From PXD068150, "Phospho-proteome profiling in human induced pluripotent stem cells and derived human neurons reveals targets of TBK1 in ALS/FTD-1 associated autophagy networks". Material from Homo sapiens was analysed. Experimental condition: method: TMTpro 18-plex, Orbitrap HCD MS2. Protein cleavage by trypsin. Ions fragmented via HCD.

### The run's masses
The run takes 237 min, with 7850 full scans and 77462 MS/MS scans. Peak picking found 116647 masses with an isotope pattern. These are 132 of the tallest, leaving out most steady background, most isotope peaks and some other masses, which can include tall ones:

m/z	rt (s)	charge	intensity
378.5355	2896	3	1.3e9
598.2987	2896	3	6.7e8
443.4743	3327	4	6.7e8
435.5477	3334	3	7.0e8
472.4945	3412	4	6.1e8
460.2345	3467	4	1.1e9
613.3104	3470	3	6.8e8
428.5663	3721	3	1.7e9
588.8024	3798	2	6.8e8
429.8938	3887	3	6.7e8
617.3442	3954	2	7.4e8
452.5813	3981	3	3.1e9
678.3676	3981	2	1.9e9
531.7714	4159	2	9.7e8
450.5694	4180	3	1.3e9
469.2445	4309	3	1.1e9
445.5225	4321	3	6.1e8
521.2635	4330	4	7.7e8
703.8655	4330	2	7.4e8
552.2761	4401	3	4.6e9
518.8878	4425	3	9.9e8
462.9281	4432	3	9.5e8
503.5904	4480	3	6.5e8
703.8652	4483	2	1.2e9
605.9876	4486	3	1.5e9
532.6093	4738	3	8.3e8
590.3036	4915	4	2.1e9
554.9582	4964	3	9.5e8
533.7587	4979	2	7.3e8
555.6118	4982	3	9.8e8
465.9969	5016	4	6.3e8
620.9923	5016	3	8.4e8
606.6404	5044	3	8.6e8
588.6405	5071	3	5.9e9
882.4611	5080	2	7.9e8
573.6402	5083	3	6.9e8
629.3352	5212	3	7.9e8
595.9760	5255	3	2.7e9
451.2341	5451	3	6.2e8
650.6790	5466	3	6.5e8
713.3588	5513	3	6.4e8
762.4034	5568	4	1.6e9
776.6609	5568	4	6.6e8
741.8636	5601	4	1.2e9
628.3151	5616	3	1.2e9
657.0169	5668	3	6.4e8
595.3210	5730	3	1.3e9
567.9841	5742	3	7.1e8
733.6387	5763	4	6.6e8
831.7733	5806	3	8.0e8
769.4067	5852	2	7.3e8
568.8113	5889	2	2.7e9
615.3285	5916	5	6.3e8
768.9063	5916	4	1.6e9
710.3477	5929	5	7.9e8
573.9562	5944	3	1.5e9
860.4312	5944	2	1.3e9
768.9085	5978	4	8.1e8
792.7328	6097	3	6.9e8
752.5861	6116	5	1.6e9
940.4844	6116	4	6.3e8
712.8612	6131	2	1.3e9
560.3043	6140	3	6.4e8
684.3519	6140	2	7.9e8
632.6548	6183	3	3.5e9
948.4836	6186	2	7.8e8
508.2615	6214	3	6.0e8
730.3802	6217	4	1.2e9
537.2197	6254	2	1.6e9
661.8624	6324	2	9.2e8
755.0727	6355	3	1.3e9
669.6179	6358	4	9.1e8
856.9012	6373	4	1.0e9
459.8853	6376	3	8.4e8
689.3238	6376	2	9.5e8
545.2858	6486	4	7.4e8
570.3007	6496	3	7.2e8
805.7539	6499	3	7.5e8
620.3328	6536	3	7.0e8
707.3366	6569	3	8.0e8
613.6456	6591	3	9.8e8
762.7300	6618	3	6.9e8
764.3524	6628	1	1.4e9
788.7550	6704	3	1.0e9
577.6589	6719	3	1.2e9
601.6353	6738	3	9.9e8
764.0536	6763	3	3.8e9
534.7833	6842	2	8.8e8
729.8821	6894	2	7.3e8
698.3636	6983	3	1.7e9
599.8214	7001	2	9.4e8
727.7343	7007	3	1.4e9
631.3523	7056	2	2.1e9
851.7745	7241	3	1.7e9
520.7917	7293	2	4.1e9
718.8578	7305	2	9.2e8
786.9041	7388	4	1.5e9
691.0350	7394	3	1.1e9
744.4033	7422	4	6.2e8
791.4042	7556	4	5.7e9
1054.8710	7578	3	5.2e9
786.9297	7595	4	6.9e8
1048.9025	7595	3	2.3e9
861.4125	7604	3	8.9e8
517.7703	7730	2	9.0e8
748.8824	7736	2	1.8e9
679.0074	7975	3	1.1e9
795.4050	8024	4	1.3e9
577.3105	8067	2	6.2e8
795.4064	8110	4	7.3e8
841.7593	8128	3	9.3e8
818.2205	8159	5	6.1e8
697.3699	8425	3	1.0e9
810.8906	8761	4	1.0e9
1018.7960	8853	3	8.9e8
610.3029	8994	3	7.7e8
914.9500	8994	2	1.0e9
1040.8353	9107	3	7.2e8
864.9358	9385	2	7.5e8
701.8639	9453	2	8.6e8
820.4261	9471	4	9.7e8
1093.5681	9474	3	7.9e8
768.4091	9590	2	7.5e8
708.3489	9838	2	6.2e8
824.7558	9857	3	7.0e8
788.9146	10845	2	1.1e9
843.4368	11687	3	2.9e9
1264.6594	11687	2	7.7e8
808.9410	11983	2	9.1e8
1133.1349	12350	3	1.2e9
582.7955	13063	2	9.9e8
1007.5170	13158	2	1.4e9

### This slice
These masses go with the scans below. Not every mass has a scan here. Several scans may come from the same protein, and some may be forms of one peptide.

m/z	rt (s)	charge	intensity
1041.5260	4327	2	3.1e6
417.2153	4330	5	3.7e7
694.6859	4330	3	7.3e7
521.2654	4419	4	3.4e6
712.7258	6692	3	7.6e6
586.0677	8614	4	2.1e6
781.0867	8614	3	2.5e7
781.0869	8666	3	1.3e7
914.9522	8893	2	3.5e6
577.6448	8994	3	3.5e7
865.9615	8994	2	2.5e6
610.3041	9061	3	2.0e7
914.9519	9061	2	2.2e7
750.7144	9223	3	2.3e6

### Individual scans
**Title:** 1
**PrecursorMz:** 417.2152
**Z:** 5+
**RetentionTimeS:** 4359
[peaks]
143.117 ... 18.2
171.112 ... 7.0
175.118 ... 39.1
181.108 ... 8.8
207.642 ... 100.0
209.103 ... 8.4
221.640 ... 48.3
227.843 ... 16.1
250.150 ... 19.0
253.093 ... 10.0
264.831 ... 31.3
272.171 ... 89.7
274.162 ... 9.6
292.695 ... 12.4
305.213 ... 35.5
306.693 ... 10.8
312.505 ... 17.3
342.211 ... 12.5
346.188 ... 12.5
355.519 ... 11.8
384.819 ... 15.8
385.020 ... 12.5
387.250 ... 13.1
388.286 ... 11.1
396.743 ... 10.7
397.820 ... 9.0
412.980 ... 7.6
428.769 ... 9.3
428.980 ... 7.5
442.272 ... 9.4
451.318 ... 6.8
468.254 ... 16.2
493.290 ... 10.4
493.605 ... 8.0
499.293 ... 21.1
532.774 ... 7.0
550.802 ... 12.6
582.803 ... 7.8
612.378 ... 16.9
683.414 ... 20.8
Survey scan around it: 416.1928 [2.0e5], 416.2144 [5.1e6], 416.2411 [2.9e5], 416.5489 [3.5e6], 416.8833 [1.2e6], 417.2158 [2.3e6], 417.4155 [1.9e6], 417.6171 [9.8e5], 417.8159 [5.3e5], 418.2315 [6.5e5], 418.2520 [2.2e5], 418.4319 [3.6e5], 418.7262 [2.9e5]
ID: [+304.2071]-HGLAHDEM[+15.9949]K[+304.2071]S[+79.9663]PR
ID confidence: confident, 99%
Fragment assignments: GL-CO internal = 143.117 | GL internal = 171.112 | y(1) = 175.118 | AH-CO internal = 181.108 | AH internal = 209.103 | b(1)^2 = 221.640 | b(2)^2 = 250.150 | HD internal = 253.093 | y(2) = 272.171 | b(5)^3 = 274.162 | tag ion = 305.213 | b(3)^2 = 306.693 | b(6)^3 = 312.505 | b(4)^2 = 342.211 | b(7)^3 = 355.519 | y(4)-H3PO4^2 = 387.250 | b(1) = 442.272 | b(6)^2 = 468.254 | b(2) = 499.293 | b(7)^2 = 532.774 | y(7)-H3PO4^2 = 582.803 | b(3) = 612.378 | b(4) = 683.414

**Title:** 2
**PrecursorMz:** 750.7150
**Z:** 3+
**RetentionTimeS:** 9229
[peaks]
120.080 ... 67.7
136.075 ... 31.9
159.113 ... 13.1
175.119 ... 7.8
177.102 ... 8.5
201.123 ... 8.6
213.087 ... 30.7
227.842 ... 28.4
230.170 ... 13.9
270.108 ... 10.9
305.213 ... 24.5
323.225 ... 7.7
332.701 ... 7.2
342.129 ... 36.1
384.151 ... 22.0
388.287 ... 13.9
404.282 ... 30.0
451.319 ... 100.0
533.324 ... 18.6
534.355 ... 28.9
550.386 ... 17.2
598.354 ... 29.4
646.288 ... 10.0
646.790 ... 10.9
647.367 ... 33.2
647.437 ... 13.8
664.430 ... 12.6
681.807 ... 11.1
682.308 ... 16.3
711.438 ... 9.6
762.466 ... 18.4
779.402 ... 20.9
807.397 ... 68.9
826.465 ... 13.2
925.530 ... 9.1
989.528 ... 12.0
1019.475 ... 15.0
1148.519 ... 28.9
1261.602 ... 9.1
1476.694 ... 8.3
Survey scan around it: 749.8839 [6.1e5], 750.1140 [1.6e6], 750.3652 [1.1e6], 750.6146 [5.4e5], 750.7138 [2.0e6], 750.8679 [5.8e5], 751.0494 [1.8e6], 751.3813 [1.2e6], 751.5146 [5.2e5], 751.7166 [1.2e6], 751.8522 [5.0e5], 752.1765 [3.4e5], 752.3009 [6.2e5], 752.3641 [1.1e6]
ID: [+304.2071]-VENC[+57.0215]PDELYDIM[+15.9949]K[+304.2071]
ID confidence: confident, 99%
Fragment assignments: immonium Y = 136.075 | PD internal = 213.087 | tag ion = 305.213 | PDE internal = 342.129 | b(1) = 404.282 | y(1) = 451.319 | b(2) = 533.324 | y(2)-CH4SO = 534.355 | y(2) = 598.354 | b(3) = 647.367 | y(3)-CH4SO = 647.437 | y(3) = 711.438 | y(4)-CH4SO = 762.466 | a(4) = 779.402 | b(4) = 807.397 | y(4) = 826.465 | y(5)-CH4SO = 925.530 | y(5) = 989.528 | b(6) = 1019.475 | b(7) = 1148.519 | b(8) = 1261.602

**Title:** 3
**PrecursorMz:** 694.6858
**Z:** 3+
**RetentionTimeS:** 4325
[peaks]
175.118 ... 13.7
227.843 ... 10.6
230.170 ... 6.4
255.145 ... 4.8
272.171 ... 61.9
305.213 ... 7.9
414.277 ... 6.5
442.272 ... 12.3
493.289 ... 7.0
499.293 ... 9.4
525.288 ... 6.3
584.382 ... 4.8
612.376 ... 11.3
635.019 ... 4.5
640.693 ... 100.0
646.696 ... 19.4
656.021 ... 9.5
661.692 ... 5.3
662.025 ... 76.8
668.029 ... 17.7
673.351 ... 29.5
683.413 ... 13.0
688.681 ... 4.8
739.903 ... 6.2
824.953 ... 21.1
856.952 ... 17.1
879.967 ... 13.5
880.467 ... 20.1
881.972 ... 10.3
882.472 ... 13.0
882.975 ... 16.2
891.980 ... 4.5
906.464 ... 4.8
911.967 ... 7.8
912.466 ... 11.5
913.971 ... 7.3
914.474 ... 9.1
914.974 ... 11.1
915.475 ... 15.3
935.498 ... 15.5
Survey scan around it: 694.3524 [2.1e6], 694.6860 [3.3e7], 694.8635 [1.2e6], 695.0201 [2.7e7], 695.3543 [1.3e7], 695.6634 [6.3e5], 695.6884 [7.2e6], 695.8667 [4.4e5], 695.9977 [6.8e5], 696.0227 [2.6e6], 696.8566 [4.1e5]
Same neutral mass as scan 1, in a different charge state. Shared peaks include scan 1's b(1), b(2), b(3), b(4), y(1) and y(2).
ID: [+304.2071]-HGLAHDEM[+15.9949]K[+304.2071]S[+79.9663]PR
ID confidence: confident, 99%
Fragment assignments: y(1) = 175.118 | y(2)-NH3 = 255.145 | y(2) = 272.171 | tag ion = 305.213 | a(1) = 414.277 | b(1) = 442.272 | b(2) = 499.293 | y(6)-H3PO4^2 = 525.288 | a(3) = 584.382 | b(3) = 612.376 | precursor-H3PO4^3 = 662.025 | precursor-CH4SO^3 = 673.351 | b(4) = 683.413 | precursor-H2O^3 = 688.681 | b(10)-H3PO4^2 = 856.952 | b(6) = 935.498

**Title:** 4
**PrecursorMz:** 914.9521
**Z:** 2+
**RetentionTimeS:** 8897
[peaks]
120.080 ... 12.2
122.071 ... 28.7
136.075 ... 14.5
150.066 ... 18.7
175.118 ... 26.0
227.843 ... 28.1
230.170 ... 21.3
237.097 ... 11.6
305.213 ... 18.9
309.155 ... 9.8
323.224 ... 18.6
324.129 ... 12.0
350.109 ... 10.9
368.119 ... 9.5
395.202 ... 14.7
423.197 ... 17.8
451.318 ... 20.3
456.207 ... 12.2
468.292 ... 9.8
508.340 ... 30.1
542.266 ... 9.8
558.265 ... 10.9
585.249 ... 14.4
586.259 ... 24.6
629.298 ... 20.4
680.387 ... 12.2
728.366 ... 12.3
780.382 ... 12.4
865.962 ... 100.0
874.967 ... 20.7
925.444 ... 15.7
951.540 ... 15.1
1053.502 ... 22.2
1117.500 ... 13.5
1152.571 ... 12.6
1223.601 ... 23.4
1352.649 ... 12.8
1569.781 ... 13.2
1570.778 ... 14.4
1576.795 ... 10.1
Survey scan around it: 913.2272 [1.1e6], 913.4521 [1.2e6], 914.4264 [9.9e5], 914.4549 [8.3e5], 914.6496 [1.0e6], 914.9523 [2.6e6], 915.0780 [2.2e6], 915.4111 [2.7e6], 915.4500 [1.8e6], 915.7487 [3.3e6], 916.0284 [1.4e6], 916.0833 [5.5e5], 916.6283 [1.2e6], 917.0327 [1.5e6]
ID: [+304.2071]-GSFS[+79.9663]DTGLGDGK[+304.2071]
ID confidence: possible, 60%
Competing matches: [+304.2071]-GS[+79.9663]FSDTGLGDGK[+304.2071] - unlikely, 25%
Positional isomers that this scan does not fully resolve.
Fragment assignments (best match): immonium F = 120.080 | tag ion = 305.213 | y(1) = 451.318 | y(2) = 508.340 | y(4) = 680.387 | b(5)-H3PO4 = 780.382 | precursor-H3PO4^2 = 865.962 | y(7) = 951.540 | b(10)-H3PO4 = 1223.601

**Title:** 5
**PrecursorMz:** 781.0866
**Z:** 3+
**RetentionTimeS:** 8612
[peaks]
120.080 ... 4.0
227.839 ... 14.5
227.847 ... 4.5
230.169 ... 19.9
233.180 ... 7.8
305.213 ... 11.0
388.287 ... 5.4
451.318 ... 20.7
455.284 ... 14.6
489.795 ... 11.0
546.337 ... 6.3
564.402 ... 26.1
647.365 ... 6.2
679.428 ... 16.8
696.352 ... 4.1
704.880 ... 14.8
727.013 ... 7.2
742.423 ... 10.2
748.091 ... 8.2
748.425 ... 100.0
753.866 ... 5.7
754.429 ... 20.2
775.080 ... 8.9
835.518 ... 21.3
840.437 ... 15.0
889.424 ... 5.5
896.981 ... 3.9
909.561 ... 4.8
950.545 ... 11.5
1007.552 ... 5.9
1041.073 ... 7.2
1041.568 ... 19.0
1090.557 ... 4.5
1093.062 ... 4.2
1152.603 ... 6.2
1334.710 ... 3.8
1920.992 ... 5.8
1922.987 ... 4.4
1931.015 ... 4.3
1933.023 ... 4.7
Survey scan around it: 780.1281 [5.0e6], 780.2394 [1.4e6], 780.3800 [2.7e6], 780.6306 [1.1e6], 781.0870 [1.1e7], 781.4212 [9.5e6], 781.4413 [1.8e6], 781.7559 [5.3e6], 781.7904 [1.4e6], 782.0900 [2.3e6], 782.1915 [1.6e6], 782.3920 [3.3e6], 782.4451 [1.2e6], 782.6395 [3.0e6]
ID: [+304.2071]-GK[+304.2071]DS[+79.9663]LSDDGVDLK[+304.2071]
ID confidence: confident, 99%
Fragment assignments: tag ion = 305.213 | y(1) = 451.318 | b(3)^2 = 455.284 | b(4)-H3PO4^2 = 489.795 | b(5)-H3PO4^2 = 546.337 | y(2) = 564.402 | b(7)-H3PO4^2 = 647.365 | y(3) = 679.428 | b(7)^2 = 696.352 | b(8)-H3PO4^2 = 704.880 | precursor-H3PO4^3 = 748.425 | b(8)^2 = 753.866 | precursor-H2O^3 = 775.080 | y(5) = 835.518 | b(11)-H3PO4^2 = 840.437 | b(11)^2 = 889.424 | b(12)-H3PO4^2 = 896.981 | b(3) = 909.561 | y(6) = 950.545 | y(8) = 1152.603 | y(10)-H3PO4 = 1334.710

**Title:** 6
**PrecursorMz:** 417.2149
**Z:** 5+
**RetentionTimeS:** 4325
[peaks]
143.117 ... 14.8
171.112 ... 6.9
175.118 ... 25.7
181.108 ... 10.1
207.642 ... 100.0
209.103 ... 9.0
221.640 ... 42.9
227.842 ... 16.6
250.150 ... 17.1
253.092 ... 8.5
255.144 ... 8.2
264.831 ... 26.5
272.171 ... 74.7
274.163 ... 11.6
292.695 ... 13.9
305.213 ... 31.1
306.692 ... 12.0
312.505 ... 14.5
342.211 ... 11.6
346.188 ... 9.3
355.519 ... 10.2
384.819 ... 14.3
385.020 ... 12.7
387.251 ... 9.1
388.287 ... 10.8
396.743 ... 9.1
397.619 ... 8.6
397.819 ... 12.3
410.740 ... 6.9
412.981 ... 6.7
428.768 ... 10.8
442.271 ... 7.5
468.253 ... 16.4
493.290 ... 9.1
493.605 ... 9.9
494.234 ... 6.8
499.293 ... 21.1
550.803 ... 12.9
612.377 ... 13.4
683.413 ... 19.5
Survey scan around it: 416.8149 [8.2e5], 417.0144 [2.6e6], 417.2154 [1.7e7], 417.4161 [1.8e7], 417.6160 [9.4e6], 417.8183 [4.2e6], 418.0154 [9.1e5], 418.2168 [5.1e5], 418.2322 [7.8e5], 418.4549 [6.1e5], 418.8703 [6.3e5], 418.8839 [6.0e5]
The same precursor as scan 1. The peaks in common include that scan's b(4), b(4)^2, b(5)^3, b(6)^2, b(6)^3, b(7)^3, y(1) and y(2).
ID: [+304.2071]-HGLAHDEM[+15.9949]K[+304.2071]S[+79.9663]PR
ID confidence: confident, 99%
Fragment assignments: GL-CO internal = 143.117 | GL internal = 171.112 | y(1) = 175.118 | AH-CO internal = 181.108 | AH internal = 209.103 | b(1)^2 = 221.640 | b(2)^2 = 250.150 | HD internal = 253.092 | y(2)-NH3 = 255.144 | y(2) = 272.171 | b(5)^3 = 274.163 | tag ion = 305.213 | b(3)^2 = 306.692 | b(6)^3 = 312.505 | b(4)^2 = 342.211 | b(7)^3 = 355.519 | y(4)-H3PO4^2 = 387.251 | precursor-H3PO4^5 = 397.619 | precursor-H3PO4^5+i = 397.819 | b(5)^2 = 410.740 | b(1) = 442.271 | b(6)^2 = 468.253 | b(2) = 499.293 | b(3) = 612.377 | b(4) = 683.413

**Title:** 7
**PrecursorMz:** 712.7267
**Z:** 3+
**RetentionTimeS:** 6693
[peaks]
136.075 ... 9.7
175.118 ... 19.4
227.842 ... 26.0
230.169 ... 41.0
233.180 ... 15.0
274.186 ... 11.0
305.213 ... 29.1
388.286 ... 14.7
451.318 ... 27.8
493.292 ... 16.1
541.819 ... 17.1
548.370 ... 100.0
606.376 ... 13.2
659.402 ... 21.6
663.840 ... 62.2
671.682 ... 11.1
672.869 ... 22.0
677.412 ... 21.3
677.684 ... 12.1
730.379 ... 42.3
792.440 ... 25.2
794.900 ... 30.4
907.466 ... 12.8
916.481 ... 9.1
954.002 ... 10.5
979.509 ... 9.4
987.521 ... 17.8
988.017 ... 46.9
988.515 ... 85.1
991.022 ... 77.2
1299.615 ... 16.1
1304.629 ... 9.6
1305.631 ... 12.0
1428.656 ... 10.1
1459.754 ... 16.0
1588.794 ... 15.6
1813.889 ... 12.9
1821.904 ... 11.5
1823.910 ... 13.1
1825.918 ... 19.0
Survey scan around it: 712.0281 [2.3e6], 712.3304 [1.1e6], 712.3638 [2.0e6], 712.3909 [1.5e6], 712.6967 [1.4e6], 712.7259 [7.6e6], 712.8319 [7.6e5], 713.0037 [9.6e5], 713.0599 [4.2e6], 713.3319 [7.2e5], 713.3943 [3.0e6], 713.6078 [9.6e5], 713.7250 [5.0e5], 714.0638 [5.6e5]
ID: [+304.2071]-K[+304.2071]ESEFDDEPK[+304.2071]
ID confidence: confident, 99%
Fragment assignments: tag ion = 305.213 | y(1) = 451.318 | b(4)^2 = 541.819 | y(2) = 548.370 | y(3)-H2O = 659.402 | b(6)^2 = 672.869 | y(3) = 677.412 | b(7)^2 = 730.379 | y(4) = 792.440 | b(8)^2 = 794.900 | y(5) = 907.466 | b(7) = 1459.754 | b(8) = 1588.794

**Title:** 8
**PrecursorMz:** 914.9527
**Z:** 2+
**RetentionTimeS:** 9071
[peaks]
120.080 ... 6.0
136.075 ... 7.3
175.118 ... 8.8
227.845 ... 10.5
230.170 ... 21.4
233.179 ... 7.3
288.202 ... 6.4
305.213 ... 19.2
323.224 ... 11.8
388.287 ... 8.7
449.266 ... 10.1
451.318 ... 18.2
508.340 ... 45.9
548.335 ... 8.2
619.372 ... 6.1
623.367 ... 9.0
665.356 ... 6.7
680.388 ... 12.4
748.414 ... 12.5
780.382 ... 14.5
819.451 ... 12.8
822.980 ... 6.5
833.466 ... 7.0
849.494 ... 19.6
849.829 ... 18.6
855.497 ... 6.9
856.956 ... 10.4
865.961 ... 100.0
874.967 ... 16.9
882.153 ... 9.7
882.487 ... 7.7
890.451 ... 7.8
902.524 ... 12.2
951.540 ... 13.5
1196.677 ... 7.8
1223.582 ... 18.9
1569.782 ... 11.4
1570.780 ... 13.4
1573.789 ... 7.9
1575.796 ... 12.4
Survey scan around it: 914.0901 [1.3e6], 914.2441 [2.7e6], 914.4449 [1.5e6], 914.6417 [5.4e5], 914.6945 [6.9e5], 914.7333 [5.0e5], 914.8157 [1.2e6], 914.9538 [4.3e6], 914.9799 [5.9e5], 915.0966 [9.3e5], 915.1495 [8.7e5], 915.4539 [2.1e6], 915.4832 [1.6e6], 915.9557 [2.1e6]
ID: [+304.2071]-GSFS[+79.9663]DTGLGDGK[+304.2071]
ID confidence: confident, 98%
Fragment assignments: immonium F = 120.080 | tag ion = 305.213 | b(2) = 449.266 | y(1) = 451.318 | y(2) = 508.340 | y(3) = 623.367 | b(4)-H3PO4 = 665.356 | y(4) = 680.388 | b(5)-H3PO4 = 780.382 | y(6)-NH3 = 833.466 | precursor-H3PO4^2 = 865.961 | y(7) = 951.540 | b(10)-H3PO4 = 1223.582

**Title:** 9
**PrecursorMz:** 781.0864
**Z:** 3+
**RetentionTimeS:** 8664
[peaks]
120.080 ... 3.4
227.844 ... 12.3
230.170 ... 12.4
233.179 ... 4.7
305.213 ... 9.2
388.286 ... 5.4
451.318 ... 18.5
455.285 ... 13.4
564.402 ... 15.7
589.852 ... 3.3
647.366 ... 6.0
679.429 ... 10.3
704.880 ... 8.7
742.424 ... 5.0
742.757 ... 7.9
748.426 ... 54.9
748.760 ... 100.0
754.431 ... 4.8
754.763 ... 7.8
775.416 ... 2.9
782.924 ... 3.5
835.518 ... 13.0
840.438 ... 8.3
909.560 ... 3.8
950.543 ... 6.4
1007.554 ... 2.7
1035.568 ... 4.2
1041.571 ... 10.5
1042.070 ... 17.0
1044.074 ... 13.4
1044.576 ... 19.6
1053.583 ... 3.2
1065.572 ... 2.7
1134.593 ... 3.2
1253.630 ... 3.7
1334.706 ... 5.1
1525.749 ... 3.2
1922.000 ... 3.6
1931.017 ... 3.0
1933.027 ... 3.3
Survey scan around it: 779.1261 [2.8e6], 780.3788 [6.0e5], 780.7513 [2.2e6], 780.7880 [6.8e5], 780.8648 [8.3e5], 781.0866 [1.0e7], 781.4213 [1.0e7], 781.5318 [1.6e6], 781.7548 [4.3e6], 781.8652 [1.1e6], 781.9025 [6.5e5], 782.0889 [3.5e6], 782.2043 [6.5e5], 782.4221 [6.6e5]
The same precursor as scan 5. A modification may sit on another residue here, which would move the fragments between the two sites. The peaks in common include scan 5's b(3), b(3)^2, y(1), y(2), y(3), y(5) and y(6).
ID: [+304.2071]-GK[+304.2071]DSLS[+79.9663]DDGVDLK[+304.2071]
ID confidence: possible, 55%
Competing matches: [+304.2071]-GK[+304.2071]DS[+79.9663]LSDDGVDLK[+304.2071] - possible, 40%
Positional isomers that this scan does not fully resolve.
Fragment assignments (best match): tag ion = 305.213 | y(1) = 451.318 | b(3)^2 = 455.285 | y(2) = 564.402 | b(6)-H3PO4^2 = 589.852 | b(7)-H3PO4^2 = 647.366 | y(3) = 679.429 | b(8)-H3PO4^2 = 704.880 | precursor-H3PO4^3 = 748.426 | precursor-H3PO4^3+i = 748.760 | precursor-NH3^3 = 775.416 | b(10)-H3PO4^2 = 782.924 | y(5) = 835.518 | b(11)-H3PO4^2 = 840.438 | b(3) = 909.560 | y(6) = 950.543 | y(7) = 1065.572 | y(8)-H3PO4 = 1134.593 | y(10)-H3PO4 = 1334.706

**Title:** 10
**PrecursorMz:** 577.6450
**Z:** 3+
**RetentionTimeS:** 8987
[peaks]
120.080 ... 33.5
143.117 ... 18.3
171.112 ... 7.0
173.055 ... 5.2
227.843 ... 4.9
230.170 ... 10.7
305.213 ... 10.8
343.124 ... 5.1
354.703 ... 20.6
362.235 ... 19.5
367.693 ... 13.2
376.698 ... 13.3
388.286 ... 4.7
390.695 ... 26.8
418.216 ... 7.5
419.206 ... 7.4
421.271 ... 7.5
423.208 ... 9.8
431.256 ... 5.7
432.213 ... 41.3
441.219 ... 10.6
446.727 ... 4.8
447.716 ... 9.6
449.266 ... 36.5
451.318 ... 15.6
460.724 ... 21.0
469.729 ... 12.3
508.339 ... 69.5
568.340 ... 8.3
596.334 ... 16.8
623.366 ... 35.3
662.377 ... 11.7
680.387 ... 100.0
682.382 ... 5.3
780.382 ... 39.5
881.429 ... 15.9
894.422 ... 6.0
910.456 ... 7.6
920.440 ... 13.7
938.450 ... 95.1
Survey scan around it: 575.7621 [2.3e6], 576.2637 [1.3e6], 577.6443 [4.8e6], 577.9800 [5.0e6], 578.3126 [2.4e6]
Compared with scan 8, the neutral mass is about 97.98 Da lighter. Recurring here: that scan's b(2), y(1), y(2), y(3) and y(4).
ID: [+304.2071]-GSFS[-18.0106]DTGLGDGK[+304.2071]
ID confidence: probable, 85%
Competing matches: something unlisted - unlikely, 15%
Fragment assignments: immonium F = 120.080 | GL-CO internal = 143.117 | GL internal = 171.112 | GD internal = 173.055 | tag ion = 305.213 | S[-18.0106]DTG internal = 343.124 | b(1) = 362.235 | a(2) = 421.271 | b(2)-H2O = 431.256 | b(2) = 449.266 | y(1) = 451.318 | y(2) = 508.339 | a(3) = 568.340 | b(3) = 596.334 | y(3) = 623.366 | y(4)-H2O = 662.377 | y(4) = 680.387 | b(5) = 780.382 | b(6) = 881.429 | a(7) = 910.456 | b(7)-H2O = 920.440 | b(7) = 938.450

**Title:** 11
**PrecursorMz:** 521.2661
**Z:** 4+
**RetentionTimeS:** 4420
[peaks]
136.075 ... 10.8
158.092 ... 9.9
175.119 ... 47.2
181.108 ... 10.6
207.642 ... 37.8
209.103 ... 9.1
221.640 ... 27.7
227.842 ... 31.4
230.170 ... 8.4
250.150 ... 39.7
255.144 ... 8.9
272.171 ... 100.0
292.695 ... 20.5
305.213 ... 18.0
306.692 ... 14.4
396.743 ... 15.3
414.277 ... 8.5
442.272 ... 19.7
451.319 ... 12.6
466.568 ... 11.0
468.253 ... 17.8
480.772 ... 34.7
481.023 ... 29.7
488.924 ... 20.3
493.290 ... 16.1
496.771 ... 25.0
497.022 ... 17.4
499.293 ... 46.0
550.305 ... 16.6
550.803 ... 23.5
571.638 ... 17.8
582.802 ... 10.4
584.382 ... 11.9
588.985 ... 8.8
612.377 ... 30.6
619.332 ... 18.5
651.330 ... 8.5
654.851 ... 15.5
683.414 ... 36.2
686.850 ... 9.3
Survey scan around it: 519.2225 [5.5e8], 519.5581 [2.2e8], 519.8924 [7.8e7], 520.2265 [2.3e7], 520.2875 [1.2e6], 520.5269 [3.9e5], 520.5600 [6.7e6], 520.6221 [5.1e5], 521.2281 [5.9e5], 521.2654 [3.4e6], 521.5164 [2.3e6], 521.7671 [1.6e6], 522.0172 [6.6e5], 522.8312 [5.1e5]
The same neutral mass as scan 3, at another charge, but 2 min later. Shared peaks include that scan's b(1), b(2), b(3), b(4), y(1) and y(2).
ID: [+304.2071]-HGLAHDEM[+15.9949]K[+304.2071]S[+79.9663]PR
ID confidence: confident, 99%
Fragment assignments: y(1)-NH3 = 158.092 | y(1) = 175.119 | AH-CO internal = 181.108 | AH internal = 209.103 | b(1)^2 = 221.640 | b(2)^2 = 250.150 | y(2)-NH3 = 255.144 | y(2) = 272.171 | tag ion = 305.213 | b(3)^2 = 306.692 | a(1) = 414.277 | b(1) = 442.272 | b(6)^2 = 468.253 | precursor-H3PO4^4 = 496.771 | precursor-H3PO4^4+i = 497.022 | b(2) = 499.293 | y(7)-H3PO4^2 = 582.802 | a(3) = 584.382 | b(3) = 612.377 | y(8)-H3PO4^2 = 651.330 | b(4) = 683.414 | y(9)-H3PO4^2 = 686.850

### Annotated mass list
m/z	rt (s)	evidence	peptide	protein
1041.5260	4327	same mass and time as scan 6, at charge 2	[+304.2071]-HGLAHDEM[+15.9949]K[+304.2071]S[+79.9663]PR	THRAP3
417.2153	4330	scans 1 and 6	[+304.2071]-HGLAHDEM[+15.9949]K[+304.2071]S[+79.9663]PR	THRAP3
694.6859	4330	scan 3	[+304.2071]-HGLAHDEM[+15.9949]K[+304.2071]S[+79.9663]PR	THRAP3
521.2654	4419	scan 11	[+304.2071]-HGLAHDEM[+15.9949]K[+304.2071]S[+79.9663]PR	THRAP3
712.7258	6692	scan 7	[+304.2071]-K[+304.2071]ESEFDDEPK[+304.2071]	THRAP3
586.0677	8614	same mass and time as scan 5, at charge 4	[+304.2071]-GK[+304.2071]DS[+79.9663]LSDDGVDLK[+304.2071]	LYN
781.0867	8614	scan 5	[+304.2071]-GK[+304.2071]DS[+79.9663]LSDDGVDLK[+304.2071]	LYN
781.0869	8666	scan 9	[+304.2071]-GK[+304.2071]DSLS[+79.9663]DDGVDLK[+304.2071] (site uncertain)	LYN
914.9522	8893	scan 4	[+304.2071]-GSFS[+79.9663]DTGLGDGK[+304.2071] (site uncertain)	THRAP3
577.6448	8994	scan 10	[+304.2071]-GSFS[-18.0106]DTGLGDGK[+304.2071]	THRAP3
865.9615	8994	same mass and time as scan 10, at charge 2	[+304.2071]-GSFS[-18.0106]DTGLGDGK[+304.2071]	THRAP3
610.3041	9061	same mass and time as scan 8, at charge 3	[+304.2071]-GSFS[+79.9663]DTGLGDGK[+304.2071]	THRAP3
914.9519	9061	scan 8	[+304.2071]-GSFS[+79.9663]DTGLGDGK[+304.2071]	THRAP3
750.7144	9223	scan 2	[+304.2071]-VENC[+57.0215]PDELYDIM[+15.9949]K[+304.2071]	LYN

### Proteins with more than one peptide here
- Scans 1, 3, 4, 6, 7, 8, 10 and 11: 3 peptides of Thyroid hormone receptor-associated protein 3 (THRAP3, Q9Y2W1). These scans cover residues 376-387, 442-451 and 689-700 of its 955 residues.
- Scans 2, 5 and 9: 2 peptides of Tyrosine-protein kinase Lyn (LYN, P07948). These scans cover residues 8-20 and 465-477 of its 512 residues.